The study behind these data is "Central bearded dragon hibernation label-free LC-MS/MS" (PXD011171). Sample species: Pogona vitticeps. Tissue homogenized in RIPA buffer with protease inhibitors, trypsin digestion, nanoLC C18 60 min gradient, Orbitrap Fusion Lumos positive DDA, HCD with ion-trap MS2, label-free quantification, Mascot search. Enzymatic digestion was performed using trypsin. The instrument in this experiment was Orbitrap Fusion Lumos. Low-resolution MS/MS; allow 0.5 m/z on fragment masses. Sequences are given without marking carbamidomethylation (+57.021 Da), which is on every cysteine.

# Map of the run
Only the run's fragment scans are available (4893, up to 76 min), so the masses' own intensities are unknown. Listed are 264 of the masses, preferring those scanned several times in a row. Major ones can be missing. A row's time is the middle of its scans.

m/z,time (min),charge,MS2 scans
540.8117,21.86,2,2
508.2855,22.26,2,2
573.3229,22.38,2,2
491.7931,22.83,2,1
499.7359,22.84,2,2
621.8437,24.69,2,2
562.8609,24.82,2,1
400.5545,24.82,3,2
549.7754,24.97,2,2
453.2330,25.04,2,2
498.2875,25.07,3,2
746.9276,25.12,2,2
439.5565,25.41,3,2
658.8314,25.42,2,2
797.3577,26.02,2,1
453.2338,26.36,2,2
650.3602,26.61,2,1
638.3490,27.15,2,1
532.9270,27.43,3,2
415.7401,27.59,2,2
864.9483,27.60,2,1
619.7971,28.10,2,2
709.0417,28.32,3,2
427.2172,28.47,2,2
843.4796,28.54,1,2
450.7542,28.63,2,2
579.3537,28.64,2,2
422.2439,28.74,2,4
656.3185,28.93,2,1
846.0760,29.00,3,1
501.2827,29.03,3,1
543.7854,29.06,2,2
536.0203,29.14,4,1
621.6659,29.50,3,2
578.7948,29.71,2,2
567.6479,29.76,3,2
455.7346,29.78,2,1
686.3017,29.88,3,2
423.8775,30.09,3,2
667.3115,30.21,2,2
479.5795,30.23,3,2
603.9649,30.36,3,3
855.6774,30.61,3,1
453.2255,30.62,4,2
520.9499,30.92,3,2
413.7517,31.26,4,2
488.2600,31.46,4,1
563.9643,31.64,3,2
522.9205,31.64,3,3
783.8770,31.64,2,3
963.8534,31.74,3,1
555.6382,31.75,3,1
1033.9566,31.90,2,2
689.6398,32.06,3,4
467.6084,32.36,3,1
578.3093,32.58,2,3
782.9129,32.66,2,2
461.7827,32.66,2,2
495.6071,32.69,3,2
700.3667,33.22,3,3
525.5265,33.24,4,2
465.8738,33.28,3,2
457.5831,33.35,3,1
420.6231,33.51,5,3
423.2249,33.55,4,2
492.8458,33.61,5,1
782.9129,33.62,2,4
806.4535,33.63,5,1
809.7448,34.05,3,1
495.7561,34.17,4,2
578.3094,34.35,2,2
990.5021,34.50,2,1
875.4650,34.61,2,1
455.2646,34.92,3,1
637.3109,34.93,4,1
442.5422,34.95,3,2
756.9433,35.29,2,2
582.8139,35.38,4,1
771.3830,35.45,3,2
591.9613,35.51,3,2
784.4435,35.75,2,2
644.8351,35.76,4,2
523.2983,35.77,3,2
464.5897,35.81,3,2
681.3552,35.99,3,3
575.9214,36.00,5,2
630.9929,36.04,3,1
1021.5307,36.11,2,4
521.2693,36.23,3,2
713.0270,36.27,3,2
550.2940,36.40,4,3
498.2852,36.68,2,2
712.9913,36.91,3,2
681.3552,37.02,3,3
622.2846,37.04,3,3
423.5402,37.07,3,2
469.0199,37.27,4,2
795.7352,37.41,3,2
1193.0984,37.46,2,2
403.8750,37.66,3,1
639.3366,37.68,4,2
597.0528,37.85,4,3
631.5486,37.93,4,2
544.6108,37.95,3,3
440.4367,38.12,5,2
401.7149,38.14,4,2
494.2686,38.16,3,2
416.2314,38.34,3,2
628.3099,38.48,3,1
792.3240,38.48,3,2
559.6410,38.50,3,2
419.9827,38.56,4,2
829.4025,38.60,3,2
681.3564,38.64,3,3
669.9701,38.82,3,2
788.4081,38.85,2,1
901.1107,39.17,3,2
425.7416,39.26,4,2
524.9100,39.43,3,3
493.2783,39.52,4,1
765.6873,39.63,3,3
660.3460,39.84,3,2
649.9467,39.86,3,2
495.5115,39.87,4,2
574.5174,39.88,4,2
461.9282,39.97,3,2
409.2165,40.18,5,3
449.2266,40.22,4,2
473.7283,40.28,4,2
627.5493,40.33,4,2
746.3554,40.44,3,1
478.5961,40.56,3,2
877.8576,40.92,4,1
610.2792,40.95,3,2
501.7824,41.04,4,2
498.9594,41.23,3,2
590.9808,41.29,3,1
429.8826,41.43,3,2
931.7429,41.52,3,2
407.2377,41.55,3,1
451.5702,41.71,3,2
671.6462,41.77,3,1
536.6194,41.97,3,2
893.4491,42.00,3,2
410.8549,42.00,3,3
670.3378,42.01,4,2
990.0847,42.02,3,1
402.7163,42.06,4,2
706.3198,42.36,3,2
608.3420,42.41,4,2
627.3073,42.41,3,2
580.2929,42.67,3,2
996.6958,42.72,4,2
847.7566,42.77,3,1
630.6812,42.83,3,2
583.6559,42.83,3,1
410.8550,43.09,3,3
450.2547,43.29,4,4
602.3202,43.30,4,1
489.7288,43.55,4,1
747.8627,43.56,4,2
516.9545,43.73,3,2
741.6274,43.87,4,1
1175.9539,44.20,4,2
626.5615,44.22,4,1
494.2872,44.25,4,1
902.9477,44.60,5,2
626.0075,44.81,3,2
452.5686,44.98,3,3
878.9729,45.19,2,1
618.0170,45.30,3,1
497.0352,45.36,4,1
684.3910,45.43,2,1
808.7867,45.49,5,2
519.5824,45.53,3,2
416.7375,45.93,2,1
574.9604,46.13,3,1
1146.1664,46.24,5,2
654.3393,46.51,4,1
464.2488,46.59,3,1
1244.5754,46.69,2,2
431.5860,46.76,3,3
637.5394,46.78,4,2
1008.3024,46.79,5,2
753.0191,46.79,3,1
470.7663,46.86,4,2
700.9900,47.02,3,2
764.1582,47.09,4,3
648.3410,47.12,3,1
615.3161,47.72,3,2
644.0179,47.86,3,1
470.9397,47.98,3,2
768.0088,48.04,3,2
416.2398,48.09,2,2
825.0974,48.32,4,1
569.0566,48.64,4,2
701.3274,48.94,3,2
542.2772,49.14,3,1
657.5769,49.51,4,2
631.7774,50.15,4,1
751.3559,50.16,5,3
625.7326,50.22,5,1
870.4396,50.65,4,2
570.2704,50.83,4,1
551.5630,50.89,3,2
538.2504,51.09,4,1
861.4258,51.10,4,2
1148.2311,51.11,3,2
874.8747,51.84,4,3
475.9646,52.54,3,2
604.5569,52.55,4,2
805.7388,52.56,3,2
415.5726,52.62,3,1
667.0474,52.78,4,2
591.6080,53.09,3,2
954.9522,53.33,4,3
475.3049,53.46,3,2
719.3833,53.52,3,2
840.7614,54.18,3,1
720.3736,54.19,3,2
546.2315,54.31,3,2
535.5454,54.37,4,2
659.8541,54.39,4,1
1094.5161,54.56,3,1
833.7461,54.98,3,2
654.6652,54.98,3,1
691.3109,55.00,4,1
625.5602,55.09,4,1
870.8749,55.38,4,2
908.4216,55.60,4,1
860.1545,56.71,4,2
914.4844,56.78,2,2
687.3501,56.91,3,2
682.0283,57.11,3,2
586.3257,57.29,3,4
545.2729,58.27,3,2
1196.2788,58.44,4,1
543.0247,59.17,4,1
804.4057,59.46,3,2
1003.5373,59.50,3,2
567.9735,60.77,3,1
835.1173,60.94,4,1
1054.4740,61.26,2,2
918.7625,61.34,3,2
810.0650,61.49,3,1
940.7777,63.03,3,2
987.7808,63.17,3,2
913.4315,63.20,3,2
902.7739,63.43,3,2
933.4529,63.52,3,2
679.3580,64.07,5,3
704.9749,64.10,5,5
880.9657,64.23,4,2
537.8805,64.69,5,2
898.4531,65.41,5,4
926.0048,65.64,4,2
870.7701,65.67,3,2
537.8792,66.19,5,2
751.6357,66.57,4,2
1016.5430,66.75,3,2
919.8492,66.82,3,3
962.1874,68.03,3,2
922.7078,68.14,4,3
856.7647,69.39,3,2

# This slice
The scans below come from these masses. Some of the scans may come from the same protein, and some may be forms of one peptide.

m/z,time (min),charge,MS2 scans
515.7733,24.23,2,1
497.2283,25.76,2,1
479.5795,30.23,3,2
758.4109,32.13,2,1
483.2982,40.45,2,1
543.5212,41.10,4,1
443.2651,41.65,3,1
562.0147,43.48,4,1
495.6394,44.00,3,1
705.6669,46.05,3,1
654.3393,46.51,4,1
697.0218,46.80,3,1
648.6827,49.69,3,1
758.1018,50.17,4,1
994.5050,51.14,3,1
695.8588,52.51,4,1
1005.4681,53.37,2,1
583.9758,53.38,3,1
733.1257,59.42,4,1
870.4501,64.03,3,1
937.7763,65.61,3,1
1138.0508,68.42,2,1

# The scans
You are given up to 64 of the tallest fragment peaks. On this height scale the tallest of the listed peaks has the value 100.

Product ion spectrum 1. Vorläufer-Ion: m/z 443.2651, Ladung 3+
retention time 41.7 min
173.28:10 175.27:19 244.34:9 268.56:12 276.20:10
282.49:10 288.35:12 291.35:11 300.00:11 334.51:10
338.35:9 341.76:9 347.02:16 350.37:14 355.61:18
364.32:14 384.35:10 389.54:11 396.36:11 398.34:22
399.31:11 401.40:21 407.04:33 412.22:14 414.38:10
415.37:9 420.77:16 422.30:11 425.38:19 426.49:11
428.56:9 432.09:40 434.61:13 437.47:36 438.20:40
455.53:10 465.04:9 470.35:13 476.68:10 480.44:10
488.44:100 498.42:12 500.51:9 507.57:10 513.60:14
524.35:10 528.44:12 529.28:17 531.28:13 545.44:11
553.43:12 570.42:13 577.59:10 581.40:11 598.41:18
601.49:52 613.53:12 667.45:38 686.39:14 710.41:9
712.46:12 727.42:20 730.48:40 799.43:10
Ranking: {"RKQGQELSLIR": "very high, 99%"}
Source protein: UBX domain-containing protein 1 (UBXN1, A0ABM5F560)
What each peak is: y1 (175.27), y2 (288.35), y3 (401.40), y4 (488.44), y5 (601.49), y6 (730.48), b4 (470.35), b5 (598.41), b5^2+ (300.00), b6 (727.42), b6^2+ (364.32), y3-NH3 (384.35), b10^2+ or y10-H2O^2+ (577.59), precursor-H2O^3+ (437.47)

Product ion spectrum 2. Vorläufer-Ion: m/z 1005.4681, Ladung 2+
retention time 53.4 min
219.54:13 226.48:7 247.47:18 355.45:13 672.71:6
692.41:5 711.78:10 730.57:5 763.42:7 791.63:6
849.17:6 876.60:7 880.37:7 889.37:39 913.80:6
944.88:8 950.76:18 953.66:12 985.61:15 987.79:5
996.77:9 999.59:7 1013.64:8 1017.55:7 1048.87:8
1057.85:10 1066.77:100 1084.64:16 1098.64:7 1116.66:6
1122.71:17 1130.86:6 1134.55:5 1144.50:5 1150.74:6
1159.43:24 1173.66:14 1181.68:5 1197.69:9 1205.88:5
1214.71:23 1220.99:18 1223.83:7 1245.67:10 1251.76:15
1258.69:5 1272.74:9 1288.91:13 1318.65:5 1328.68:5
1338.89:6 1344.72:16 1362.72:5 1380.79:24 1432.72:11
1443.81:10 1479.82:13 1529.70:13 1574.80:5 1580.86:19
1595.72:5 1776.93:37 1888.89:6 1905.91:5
Ranking: {"LAETYCVCHLATGDMLR": "high, 90%"}
Source protein: Adenylate kinase 2, mitochondrial (AK2, A0A6J0U8C5)
What each peak is: y6 (692.41), y7 (763.42), y8 (876.60), y9 (1013.64), y10 (1173.66), y11 (1272.74), y12 (1432.72), y13 (1595.72), y14^2+ (849.17), b9 (1134.55), b11 (1318.65), b9-H2O (1116.66), precursor-H2O^2+ (996.77)

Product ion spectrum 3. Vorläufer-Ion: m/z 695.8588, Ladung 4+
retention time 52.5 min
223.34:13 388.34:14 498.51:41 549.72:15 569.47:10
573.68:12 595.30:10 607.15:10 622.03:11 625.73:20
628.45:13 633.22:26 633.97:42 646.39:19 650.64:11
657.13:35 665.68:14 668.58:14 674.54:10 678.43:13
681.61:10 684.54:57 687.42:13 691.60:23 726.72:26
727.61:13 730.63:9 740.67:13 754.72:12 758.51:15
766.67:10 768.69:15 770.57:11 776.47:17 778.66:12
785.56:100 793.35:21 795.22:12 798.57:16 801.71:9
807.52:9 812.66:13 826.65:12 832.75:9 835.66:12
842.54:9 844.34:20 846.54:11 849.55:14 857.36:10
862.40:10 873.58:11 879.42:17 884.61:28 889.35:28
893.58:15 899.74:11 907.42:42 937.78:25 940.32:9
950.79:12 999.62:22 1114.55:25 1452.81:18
Ranking: {"SYHEEFNPPKVPLKDDVTGEPLIR": "very high, 99%"}
Source protein: Adenylate kinase 2, mitochondrial (AK2, A0A6J0U8C5)
What each peak is: y4 (498.51), y6 (684.54), y7 (785.56), y8 (884.61), y9 (999.62), y10 (1114.55), y11^2+ (622.03), y12^2+ (678.43), y13 (1452.81), y14^2+ (776.47), y17^2+ (937.78), y17^3+ (625.73), y22^3+ (844.34), b3 (388.34), b5 (646.39), b6 (793.35), b7 (907.42), b16^3+ (633.22), y16^2+ or b7-H2O (889.35), precursor-H2O^4+ (691.60)

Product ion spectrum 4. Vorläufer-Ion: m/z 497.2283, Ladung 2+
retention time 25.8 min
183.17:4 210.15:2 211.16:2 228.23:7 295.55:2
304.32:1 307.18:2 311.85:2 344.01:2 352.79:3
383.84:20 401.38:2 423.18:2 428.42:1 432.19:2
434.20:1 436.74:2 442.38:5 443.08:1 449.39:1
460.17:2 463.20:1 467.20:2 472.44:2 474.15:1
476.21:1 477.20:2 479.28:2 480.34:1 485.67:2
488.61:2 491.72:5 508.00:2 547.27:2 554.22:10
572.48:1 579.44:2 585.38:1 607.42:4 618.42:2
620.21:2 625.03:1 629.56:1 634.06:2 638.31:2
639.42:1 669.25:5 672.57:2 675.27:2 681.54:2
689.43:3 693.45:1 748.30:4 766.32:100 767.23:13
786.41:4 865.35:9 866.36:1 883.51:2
Ranking: {"KVPDSCCK": "very high, 99%"}
Source protein: Tetraspanin (CD151, A0A6J0STU9)
What each peak is: y3 (467.20), y4 (554.22), y6 (766.32), y6^2+ (383.84), y7 (865.35), b2 (228.23), y6-H2O (748.30), b2-H2O (210.15), y6 M+1 (767.23), y7 M+1 (866.36)

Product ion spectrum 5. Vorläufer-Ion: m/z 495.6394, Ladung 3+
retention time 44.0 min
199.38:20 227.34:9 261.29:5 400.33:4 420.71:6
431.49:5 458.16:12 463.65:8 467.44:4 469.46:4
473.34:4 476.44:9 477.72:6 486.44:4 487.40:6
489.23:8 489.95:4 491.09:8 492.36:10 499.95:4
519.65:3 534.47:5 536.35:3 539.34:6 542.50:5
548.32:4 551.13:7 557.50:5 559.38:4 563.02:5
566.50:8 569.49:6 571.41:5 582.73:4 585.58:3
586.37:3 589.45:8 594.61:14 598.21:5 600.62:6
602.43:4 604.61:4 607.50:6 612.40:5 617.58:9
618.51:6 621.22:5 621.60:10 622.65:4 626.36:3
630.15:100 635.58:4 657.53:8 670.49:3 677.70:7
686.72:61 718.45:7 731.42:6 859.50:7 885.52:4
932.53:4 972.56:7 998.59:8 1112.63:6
Ranking: {"ILASKLKEEVINK": "very high, 99%"}
Source protein: Cilia- and flagella-associated protein 36 (CFAP36, A0A6J0UXY4)
What each peak is: y2 (261.29), y4 (473.34), y5 (602.43), y6 (731.42), y7 (859.50), y8 (972.56), y10^2+ (594.61), y11^2+ (630.15), y12^2+ (686.72), y12^3+ (458.16), b2 (227.34), b6 (626.36), a2 (199.38)

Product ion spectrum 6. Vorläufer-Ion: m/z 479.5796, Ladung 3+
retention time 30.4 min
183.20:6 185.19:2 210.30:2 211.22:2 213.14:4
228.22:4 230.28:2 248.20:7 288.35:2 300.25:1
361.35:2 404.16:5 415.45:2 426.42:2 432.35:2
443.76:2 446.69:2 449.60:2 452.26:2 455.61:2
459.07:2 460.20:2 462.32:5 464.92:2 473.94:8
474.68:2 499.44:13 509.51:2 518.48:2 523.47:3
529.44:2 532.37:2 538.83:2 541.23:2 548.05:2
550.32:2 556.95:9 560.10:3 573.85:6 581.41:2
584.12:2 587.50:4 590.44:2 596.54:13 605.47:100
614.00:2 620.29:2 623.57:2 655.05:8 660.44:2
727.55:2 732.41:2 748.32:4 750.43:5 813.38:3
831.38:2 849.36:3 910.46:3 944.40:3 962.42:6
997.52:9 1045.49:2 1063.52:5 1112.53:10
Against scan 4, this peptide measures about 443.27 Da heavier. Recurring here: scan 4's b2. Shifted by that mass, divided by the ion's charge: that scan's y3 to 910.46 (y7 here), y4 to 997.52 (y8 here), y6^2+ to 605.47 (y10^2+ here).
Ranking: {"KVPDSCCKTITK": "very high, 99%"}
Source protein: Tetraspanin (CD151, A0A6J0STU9)
What each peak is: y2 (248.20), y4 (462.32), y5 (590.44), y6 (750.43), y7 (910.46), y8 (997.52), y8^2+ (499.44), y9 (1112.53), y9^2+ (556.95), y10^2+ (605.47), y11^2+ (655.05), b2 (228.22), y10-H2O^2+ (596.54), b2-NH3 (211.22)

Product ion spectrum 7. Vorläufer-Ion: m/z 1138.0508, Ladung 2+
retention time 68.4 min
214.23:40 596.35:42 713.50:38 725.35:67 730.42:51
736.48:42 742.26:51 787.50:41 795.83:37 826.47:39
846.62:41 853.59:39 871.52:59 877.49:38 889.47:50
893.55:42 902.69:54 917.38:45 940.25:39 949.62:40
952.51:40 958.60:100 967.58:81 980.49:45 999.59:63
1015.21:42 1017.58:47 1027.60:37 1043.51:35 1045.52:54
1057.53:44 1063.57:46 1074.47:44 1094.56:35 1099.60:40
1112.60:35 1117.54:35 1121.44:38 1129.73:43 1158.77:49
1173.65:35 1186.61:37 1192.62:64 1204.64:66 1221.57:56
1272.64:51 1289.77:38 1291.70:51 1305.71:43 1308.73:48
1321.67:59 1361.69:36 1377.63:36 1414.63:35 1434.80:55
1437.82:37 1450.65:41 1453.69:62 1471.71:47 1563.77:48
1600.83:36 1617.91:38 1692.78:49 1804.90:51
Ranking: {"QINQEEFKGFSYFGEELLP": "high, 90%"}
Source protein: Protein kinase C (PRKCE, A0ABM5FJ57)
What each peak is: y8 (967.58), b6 (742.26), b7 (889.47), b8 (1017.58), b10 (1221.57), b11 (1308.73), b12 (1471.71), b15 (1804.90), b5-NH3 (596.35), b6-NH3 (725.35), b8-H2O (999.59), b12-H2O (1453.69), b13-H2O (1600.83), a2 (214.23)

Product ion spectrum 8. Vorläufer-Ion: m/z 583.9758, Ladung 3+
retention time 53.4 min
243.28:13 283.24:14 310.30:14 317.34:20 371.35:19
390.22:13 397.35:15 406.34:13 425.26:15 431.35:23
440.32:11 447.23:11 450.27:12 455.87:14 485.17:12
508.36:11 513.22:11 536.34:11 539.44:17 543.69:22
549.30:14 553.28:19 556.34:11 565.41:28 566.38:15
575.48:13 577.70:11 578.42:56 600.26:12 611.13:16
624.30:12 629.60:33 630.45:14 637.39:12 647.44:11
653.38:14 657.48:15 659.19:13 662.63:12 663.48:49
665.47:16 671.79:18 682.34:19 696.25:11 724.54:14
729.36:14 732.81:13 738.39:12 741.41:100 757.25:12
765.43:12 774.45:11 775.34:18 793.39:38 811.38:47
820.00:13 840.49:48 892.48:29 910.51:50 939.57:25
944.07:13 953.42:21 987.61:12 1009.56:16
Ranking: {"EKNPNVEVVYFNKGL": "very high, 99%"}
Source protein: Sidoreflexin (SFXN3, A0ABM5G269)
What each peak is: y3 (317.34), y4 (431.35), y5 (578.42), y6 (741.41), y6^2+ (371.35), y7 (840.49), y8 (939.57), b6 (682.34), b7 (811.38), b7^2+ (406.34), b8 (910.51), b8^2+ (455.87), b9 (1009.56), b7-H2O (793.39), b7-H2O^2+ (397.35), b8-H2O (892.48)

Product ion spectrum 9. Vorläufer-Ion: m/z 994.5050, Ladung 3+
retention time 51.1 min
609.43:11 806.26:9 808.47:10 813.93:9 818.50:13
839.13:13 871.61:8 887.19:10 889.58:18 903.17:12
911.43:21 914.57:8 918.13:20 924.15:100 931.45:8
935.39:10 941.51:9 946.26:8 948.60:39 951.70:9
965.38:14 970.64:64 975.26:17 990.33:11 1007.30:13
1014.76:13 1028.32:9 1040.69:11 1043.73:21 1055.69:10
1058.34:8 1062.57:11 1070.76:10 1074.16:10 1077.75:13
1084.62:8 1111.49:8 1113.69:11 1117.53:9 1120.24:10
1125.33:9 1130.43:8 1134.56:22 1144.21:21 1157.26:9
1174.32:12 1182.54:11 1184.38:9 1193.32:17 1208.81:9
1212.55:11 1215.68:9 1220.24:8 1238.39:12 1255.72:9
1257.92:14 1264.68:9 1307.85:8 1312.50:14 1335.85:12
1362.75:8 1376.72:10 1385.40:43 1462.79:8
Ranking: {"VLPGTEVTVGHEEEQGGKWPYAGTAGAIK": "high, 90%"}
Source protein: Glutamine amidotransferase-like class 1 domain-containing protein 3, mitochondrial (GATD3, A0ABM5FY16)
What each peak is: y10 (948.60), y11 (1134.56), y14 (1376.72), y20^2+ (1043.73), y23^2+ (1193.32), y24^2+ (1257.92), y27^2+ (1385.40), y10-NH3 (931.45), y11-NH3 (1117.53), y27^3+ or b18^2+ (924.15)

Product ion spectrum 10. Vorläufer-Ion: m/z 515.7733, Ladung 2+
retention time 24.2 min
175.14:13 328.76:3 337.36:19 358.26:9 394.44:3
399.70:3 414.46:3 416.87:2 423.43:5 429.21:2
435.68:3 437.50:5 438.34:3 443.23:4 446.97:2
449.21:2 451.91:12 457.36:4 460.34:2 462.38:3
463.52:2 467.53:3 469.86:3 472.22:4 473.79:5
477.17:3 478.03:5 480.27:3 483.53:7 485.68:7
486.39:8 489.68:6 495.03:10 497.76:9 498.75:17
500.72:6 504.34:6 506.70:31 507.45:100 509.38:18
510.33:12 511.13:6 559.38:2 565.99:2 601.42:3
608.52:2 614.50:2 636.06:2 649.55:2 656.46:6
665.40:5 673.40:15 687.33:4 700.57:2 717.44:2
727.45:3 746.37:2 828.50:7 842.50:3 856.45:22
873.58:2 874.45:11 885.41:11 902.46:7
Ranking: {"KGGDNVRER": "very high, 99%"}
Source protein: Succinyl-CoA:3-ketoacid-coenzyme A transferase (OXCT1, A0A6J0SSC6)
What each peak is: y1 (175.14), y3 (460.34), y5 (673.40), y5^2+ (337.36), y8 (902.46), y8^2+ (451.91), b4 (358.26), b5 (472.22), b7 (727.45), b8 (856.45), y5-NH3 (656.46), y8-NH3 (885.41), precursor-H2O^2+ (506.70)

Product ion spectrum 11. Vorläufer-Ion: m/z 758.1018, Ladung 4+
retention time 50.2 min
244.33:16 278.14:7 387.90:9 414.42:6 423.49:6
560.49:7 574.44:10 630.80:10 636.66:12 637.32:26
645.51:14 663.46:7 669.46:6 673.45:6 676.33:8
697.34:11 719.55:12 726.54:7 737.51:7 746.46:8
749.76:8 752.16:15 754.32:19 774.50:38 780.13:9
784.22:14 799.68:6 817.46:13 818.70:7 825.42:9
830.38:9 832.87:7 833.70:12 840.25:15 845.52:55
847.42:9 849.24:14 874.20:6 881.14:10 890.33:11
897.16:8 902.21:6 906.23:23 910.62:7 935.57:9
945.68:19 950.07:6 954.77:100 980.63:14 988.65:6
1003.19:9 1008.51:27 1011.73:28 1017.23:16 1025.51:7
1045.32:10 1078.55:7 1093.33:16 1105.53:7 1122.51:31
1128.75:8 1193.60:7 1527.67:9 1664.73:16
Ranking: {"RASVCAEAYNPDEEEDDIESRVIHPK": "very high, 99%"}
Source protein: cAMP-dependent protein kinase type II-beta regulatory subunit (PRKAR2B, A0A6J0V755)
What each peak is: y2 (244.33), y6 (749.76), y9 (1078.55), y12^2+ (719.55), y13^2+ (784.22), y15^2+ (906.23), y16^2+ (954.77), y17^2+ (1011.73), y18^2+ (1093.33), y19^2+ (1128.75), b4 (414.42), b5 (574.44), b6 (645.51), b7 (774.50), b7^2+ (387.90), b8 (845.52), b8^2+ (423.49), b9 (1008.51), b10 (1122.51), y15-H2O^2+ (897.16), y16-H2O^2+ (945.68), b10-NH3 (1105.53), a7 (746.46), a8 (817.46), a9 (980.63)

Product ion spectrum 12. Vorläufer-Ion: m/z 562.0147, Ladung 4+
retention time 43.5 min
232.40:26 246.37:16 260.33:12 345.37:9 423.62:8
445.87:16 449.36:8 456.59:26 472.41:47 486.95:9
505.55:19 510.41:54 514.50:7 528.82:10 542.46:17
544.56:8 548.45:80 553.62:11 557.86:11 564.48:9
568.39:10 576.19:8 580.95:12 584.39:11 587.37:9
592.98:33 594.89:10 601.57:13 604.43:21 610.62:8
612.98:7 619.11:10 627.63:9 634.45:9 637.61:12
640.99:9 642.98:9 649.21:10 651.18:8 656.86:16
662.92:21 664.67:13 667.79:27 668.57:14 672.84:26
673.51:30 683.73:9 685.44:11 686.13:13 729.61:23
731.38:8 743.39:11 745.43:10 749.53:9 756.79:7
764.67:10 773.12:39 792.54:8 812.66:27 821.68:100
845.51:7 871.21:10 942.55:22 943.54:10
Ranking: {"CVMNVPSLCGTDHTERRGR": "very high, 99%"}
Source protein: Protein kinase C (PRKCB, A0ABM5F0Z6)
What each peak is: y2 (232.40), y4 (544.56), y5 (673.51), y7^2+ (456.59), y9^2+ (564.48), y10^2+ (592.98), y12^2+ (729.61), y13^2+ (773.12), y14^2+ (821.68), y15^2+ (871.21), b2 (260.33), b5 (604.43), b11^2+ (610.62), y6-H2O (756.79), b5-NH3 (587.37), precursor-H2O^4+ (557.86)

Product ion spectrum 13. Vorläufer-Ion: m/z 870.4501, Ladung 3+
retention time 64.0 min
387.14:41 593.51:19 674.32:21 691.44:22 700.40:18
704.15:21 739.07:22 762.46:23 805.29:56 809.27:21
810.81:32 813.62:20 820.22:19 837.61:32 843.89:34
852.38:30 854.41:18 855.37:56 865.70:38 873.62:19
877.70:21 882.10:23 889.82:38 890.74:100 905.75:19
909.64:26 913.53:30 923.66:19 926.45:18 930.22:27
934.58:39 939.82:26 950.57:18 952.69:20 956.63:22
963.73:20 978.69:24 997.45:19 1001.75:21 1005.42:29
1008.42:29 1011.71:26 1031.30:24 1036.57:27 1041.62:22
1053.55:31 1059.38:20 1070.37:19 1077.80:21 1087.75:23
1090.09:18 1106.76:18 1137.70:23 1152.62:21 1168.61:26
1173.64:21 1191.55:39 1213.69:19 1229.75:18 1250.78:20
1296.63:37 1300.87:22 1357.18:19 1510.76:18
Ranking: {"TTVVEVEEIVDVGSFAPEDIHVPK": "high, 90%"}
Source protein: Succinyl-CoA:3-ketoacid-coenzyme A transferase (OXCT1, A0A6J0SSC6)
What each peak is: y5 (593.51), y7 (837.61), y8 (934.58), y9 (1005.42), y10 (1152.62), y12 (1296.63), y14 (1510.76), y15^2+ (805.29), y17^2+ (926.45), y6-NH3 (691.44)

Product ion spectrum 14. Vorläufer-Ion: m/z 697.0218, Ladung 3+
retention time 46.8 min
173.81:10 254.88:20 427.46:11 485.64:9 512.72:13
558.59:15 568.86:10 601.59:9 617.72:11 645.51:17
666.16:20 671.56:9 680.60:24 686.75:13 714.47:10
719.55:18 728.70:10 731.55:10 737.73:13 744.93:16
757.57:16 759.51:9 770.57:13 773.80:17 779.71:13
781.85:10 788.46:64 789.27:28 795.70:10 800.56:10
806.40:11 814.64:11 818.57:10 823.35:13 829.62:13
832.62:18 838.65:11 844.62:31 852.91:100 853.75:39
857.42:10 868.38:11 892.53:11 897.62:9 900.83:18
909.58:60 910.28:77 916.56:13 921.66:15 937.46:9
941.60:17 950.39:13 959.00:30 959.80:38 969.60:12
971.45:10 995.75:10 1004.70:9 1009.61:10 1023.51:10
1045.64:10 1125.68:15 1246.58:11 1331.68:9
Ranking: {"ATVLESEGTRESAINVAEGR": "very high, 99%"}
Source protein: Stomatin-like protein 2, mitochondrial (STOML2, A0ABM5FUT6)
What each peak is: y6 (645.51), y9 (916.56), y10 (1045.64), y11^2+ (601.59), y13^2+ (680.60), y14^2+ (744.93), y15^2+ (788.46), y16^2+ (852.91), y17^2+ (909.58), y18^2+ (959.00), y19^2+ (1009.61), b13 (1331.68), b16^2+ or y8 (829.62)

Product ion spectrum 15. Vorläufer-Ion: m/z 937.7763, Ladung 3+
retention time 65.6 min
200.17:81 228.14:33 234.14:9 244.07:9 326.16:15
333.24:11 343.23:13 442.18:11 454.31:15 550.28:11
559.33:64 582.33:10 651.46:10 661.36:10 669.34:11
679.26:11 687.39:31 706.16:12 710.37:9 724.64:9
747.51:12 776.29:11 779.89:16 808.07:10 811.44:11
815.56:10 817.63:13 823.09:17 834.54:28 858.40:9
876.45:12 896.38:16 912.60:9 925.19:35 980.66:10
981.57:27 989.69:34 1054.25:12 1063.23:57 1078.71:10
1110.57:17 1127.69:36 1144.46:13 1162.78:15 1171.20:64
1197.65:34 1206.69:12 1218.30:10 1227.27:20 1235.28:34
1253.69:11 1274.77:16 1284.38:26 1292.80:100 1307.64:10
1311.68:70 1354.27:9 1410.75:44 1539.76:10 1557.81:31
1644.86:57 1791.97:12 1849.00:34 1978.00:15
Ranking: {"NIDQSEFEGFSFVNSEFFKPEVKS": "very high, 99%"}
Source protein: Protein kinase C (PRKCB, A0ABM5F0Z6)
What each peak is: y2 (234.14), y3 (333.24), y5 (559.33), y6 (687.39), y7 (834.54), y8 (981.57), y9 (1110.57), y10 (1197.65), y11 (1311.68), y12 (1410.75), y12^2+ (706.16), y13 (1557.81), y13^2+ (779.89), y14 (1644.86), y14^2+ (823.09), y15 (1791.97), y15^2+ (896.38), y16 (1849.00), y16^2+ (925.19), y17 (1978.00), y19^2+ (1127.69), y20^2+ (1171.20), y21^2+ (1235.28), y22^2+ (1292.80), b2 (228.14), b3 (343.23), b14^2+ (808.07), y13-H2O (1539.76), b3-NH3 (326.16), b4-NH3 (454.31), b6-H2O (669.34), a2 (200.17), b17-H2O^2+ or y17-H2O^2+ (980.66), y17^2+ or b17^2+ (989.69), y18-H2O^2+ or b18-H2O^2+ (1054.25), y18^2+ or b18^2+ (1063.23)

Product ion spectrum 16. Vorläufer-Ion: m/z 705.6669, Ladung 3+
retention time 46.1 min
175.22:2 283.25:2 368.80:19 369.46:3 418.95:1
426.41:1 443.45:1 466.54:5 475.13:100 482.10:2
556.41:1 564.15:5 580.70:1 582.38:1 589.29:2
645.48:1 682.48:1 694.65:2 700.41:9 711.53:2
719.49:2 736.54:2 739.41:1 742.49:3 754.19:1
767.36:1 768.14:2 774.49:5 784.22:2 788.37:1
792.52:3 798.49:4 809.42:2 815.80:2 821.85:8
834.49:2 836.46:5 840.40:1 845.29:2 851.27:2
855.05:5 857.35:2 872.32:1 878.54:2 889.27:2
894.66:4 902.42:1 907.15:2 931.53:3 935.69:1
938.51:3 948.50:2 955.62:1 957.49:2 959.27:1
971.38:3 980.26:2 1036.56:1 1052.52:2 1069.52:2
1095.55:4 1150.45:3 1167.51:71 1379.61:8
Ranking: {"YFDRINENDPDYIRER": "very high, 99%"}
Source protein: Gamma-adducin isoform X1 (ADD3, A0A6J0SKV8)
What each peak is: y1 (175.22), y5^2+ (368.80), y7 (948.50), y7^2+ (475.13), y9^2+ (589.29), b6 (809.42), b7 (938.51), b8 (1052.52), b9 (1167.51), b11 (1379.61), y5-NH3 (719.49), y6-NH3 (834.49), y7-NH3 (931.53), y13-H2O^2+ (836.46), b9-NH3 (1150.45)

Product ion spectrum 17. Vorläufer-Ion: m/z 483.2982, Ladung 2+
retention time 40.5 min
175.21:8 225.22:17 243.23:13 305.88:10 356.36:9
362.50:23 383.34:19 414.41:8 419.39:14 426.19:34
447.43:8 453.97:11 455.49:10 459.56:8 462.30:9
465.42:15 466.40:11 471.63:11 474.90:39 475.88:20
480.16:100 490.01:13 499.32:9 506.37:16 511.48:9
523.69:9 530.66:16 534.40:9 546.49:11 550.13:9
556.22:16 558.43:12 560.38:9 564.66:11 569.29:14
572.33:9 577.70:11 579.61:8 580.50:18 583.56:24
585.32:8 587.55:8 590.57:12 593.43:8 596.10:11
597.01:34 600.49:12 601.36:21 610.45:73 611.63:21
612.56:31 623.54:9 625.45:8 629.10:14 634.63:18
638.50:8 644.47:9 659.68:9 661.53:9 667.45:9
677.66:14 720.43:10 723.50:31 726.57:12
Ranking: {"ELILKGHR": "high, 90%"}
Source protein: Pecanex-like protein (PCNX3, A0ABM5F4P4)
What each peak is: y1 (175.21), y5 (610.45), y6 (723.50), b2 (243.23), b3 (356.36), b2-H2O (225.22), y5 M+1 (611.63)

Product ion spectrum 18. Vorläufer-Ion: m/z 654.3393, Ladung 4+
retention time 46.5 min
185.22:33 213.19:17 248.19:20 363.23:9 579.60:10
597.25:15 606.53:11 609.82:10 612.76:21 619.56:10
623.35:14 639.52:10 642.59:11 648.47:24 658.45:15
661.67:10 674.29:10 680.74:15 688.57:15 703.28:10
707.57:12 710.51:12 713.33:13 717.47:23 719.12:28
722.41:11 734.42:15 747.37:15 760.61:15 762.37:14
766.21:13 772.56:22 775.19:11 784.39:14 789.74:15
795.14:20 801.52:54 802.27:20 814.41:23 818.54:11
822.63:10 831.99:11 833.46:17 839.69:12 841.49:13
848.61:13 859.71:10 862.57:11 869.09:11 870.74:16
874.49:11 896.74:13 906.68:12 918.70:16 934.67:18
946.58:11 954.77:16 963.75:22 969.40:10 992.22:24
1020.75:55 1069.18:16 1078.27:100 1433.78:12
Ranking: {"VISCDGGGGALGHPKVYINLDKDTK": "very high, 99%"}
Source protein: NADH dehydrogenase [ubiquinone] iron-sulfur protein 6, mitochondrial (NDUFS6, A0A6J0TWA4)
What each peak is: y2 (248.19), y3 (363.23), y5 (606.53), y7 (833.46), y8 (946.58), y12 (1433.78), y12^2+ (717.47), y14^2+ (814.41), y16^2+ (906.68), y18^2+ (963.75), y19^2+ (992.22), y20^2+ (1020.75), y21^2+ (1078.27), y22^3+ (772.56), y23^3+ (801.52), b2 (213.19), b10 (874.49), b11-H2O (969.40), a2 (185.22)

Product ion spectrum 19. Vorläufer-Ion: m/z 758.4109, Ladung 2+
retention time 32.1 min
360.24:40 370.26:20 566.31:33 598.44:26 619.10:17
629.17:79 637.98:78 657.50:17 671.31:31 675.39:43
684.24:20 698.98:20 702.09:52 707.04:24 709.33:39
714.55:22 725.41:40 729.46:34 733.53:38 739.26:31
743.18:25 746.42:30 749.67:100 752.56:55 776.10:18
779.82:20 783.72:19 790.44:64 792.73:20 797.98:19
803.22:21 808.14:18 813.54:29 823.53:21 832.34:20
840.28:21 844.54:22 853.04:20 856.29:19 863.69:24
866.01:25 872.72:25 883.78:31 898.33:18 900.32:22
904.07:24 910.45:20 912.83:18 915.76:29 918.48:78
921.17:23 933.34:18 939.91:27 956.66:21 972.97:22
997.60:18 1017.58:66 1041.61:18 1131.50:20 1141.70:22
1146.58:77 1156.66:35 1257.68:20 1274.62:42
Ranking: {"LKQEVKDTVDGQR": "very high, 99%"}
Source protein: GRIP1-associated protein 1 isoform X1 (GRIPAP1, A0ABM5FPX1)
What each peak is: y3 (360.24), y6 (675.39), y7 (790.44), y8 (918.48), y9 (1017.58), y10 (1146.58), y11 (1274.62), y11^2+ (637.98), y12^2+ (702.09), b3 (370.26), b5 (598.44), b9 (1041.61), b10 (1156.66), y11-NH3 (1257.68), b7-H2O (823.53), a7 (813.54), precursor-H2O^2+ (749.67)

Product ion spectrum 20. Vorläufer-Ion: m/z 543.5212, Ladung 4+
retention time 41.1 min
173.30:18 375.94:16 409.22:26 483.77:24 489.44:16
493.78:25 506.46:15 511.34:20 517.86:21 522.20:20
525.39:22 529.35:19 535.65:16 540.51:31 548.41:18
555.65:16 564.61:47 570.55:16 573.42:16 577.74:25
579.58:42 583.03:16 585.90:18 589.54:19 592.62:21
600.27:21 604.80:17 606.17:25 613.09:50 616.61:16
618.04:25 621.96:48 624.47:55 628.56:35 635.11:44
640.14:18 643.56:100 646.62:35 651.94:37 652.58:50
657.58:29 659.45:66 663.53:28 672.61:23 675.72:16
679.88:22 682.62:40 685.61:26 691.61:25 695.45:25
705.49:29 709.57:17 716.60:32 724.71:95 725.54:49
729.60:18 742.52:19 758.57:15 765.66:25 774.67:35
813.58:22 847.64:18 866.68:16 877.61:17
Ranking: {"VTHTGQVYEEYDYRRVR": "high, 90%"}
Source protein: NADH dehydrogenase [ubiquinone] iron-sulfur protein 6, mitochondrial (NDUFS6, A0A6J0TWA4)
What each peak is: y9^2+ (643.56), y10^2+ (724.71), y11^2+ (774.67), b6 (624.47)

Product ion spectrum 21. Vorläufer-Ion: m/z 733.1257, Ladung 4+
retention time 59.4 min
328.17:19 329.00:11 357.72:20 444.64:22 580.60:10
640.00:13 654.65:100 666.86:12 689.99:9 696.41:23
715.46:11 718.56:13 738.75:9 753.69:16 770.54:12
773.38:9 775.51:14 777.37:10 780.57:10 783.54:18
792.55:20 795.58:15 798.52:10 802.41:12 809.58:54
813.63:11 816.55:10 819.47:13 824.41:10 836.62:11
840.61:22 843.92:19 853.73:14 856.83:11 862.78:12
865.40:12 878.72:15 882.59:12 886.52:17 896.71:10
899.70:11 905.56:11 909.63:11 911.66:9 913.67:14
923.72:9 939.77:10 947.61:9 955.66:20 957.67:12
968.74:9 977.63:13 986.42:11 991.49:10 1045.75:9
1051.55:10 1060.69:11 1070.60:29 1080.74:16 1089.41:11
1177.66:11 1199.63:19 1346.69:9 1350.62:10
Ranking: {"HKSDVEIPATVTAFSFEDDSVPISPLK": "very high, 99%"}
Source protein: Gamma-adducin isoform X1 (ADD3, A0A6J0SKV8)
What each peak is: y6 (654.65), y7 (753.69), y8 (840.61), y9 (955.66), y10 (1070.60), y11 (1199.63), y12 (1346.69), b6 (696.41), b7 (809.58), b9 (977.63), b11 (1177.66), b12^2+ (640.00), b19^2+ (1045.75), b20^2+ (1089.41), b10-H2O (1060.69), b15^2+ or b7-NH3 (792.55)

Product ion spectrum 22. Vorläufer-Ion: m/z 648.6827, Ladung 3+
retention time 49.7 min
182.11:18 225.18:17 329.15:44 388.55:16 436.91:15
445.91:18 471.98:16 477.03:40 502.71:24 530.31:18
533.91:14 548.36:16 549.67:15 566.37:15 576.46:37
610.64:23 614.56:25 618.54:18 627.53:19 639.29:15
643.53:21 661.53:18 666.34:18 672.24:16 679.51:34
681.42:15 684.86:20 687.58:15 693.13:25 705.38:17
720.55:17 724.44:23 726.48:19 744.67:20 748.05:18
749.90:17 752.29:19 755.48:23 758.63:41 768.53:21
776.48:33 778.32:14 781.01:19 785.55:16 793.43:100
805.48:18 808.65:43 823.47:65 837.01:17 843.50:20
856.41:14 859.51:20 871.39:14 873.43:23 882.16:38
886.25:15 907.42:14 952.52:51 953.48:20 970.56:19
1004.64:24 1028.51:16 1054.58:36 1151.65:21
Ranking: {"SHNKVLNPPGGKSSIVFY": "very high, 99%"}
Source protein: Jupiter microtubule associated homolog 2 (JPT2, A0A6J0VB82)
What each peak is: y1 (182.11), y2 (329.15), y7 (843.50), y10 (1054.58), y11 (1151.65), y11^2+ (576.46), b2 (225.18), b5 (566.37), b6 (679.51), b7 (793.43), b8^2+ (445.91), b16^2+ (808.65), b17^2+ (882.16), b15-H2O^2+ (749.90)

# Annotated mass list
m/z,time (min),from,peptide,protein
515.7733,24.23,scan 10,KGGDNVRER,OXCT1
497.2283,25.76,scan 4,KVPDSCCK,CD151
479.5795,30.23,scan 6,KVPDSCCKTITK,CD151
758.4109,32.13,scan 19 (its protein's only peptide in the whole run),LKQEVKDTVDGQR,GRIPAP1 (rests on one peptide)
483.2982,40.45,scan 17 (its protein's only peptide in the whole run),ELILKGHR,PCNX3 (rests on one peptide)
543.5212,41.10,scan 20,VTHTGQVYEEYDYRRVR,NDUFS6
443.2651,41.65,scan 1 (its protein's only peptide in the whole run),RKQGQELSLIR,UBXN1 (rests on one peptide)
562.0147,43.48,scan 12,CVMNVPSLCGTDHTERRGR,PRKCB
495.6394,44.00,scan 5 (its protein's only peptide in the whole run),ILASKLKEEVINK,CFAP36 (rests on one peptide)
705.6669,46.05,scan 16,YFDRINENDPDYIRER,ADD3
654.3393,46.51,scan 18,VISCDGGGGALGHPKVYINLDKDTK,NDUFS6
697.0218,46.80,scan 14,ATVLESEGTRESAINVAEGR,STOML2
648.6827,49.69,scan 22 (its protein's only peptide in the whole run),SHNKVLNPPGGKSSIVFY,JPT2 (rests on one peptide)
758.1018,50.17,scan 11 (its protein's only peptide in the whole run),RASVCAEAYNPDEEEDDIESRVIHPK,PRKAR2B (rests on one peptide)
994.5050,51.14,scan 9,VLPGTEVTVGHEEEQGGKWPYAGTAGAIK,GATD3
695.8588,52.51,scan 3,SYHEEFNPPKVPLKDDVTGEPLIR,AK2
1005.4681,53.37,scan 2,LAETYCVCHLATGDMLR,AK2
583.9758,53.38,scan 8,EKNPNVEVVYFNKGL,SFXN3
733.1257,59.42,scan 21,HKSDVEIPATVTAFSFEDDSVPISPLK,ADD3
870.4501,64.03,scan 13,TTVVEVEEIVDVGSFAPEDIHVPK,OXCT1
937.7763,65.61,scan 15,NIDQSEFEGFSFVNSEFFKPEVKS,PRKCB
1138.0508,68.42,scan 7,QINQEEFKGFSYFGEELLP,PRKCE

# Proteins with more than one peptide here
- Scans 2 and 3: 2 peptides of Adenylate kinase 2, mitochondrial (AK2, A0A6J0U8C5). These scans cover residues 40-56 and 156-179 of its 244 residues.
- Scans 4 and 6: 2 peptides of Tetraspanin (CD151, A0A6J0STU9). These scans cover residues 179-190 of its 253 residues.
- Scans 10 and 13: 2 peptides of Succinyl-CoA:3-ketoacid-coenzyme A transferase (OXCT1, A0A6J0SSC6). These scans cover residues 252-275 and 308-316 of its 532 residues.
- Scans 12 and 15: 2 peptides of Protein kinase C (PRKCB, A0ABM5F0Z6). These scans cover residues 151-169 and 658-681 of its 681 residues.
- Scans 16 and 21: 2 peptides of Gamma-adducin isoform X1 (ADD3, A0A6J0SKV8). These scans cover residues 24-39 and 397-423 of its 705 residues.
- Scans 18 and 20: 2 peptides of NADH dehydrogenase [ubiquinone] iron-sulfur protein 6, mitochondrial (NDUFS6, A0A6J0TWA4). These scans cover residues 47-63 and 92-116 of its 133 residues.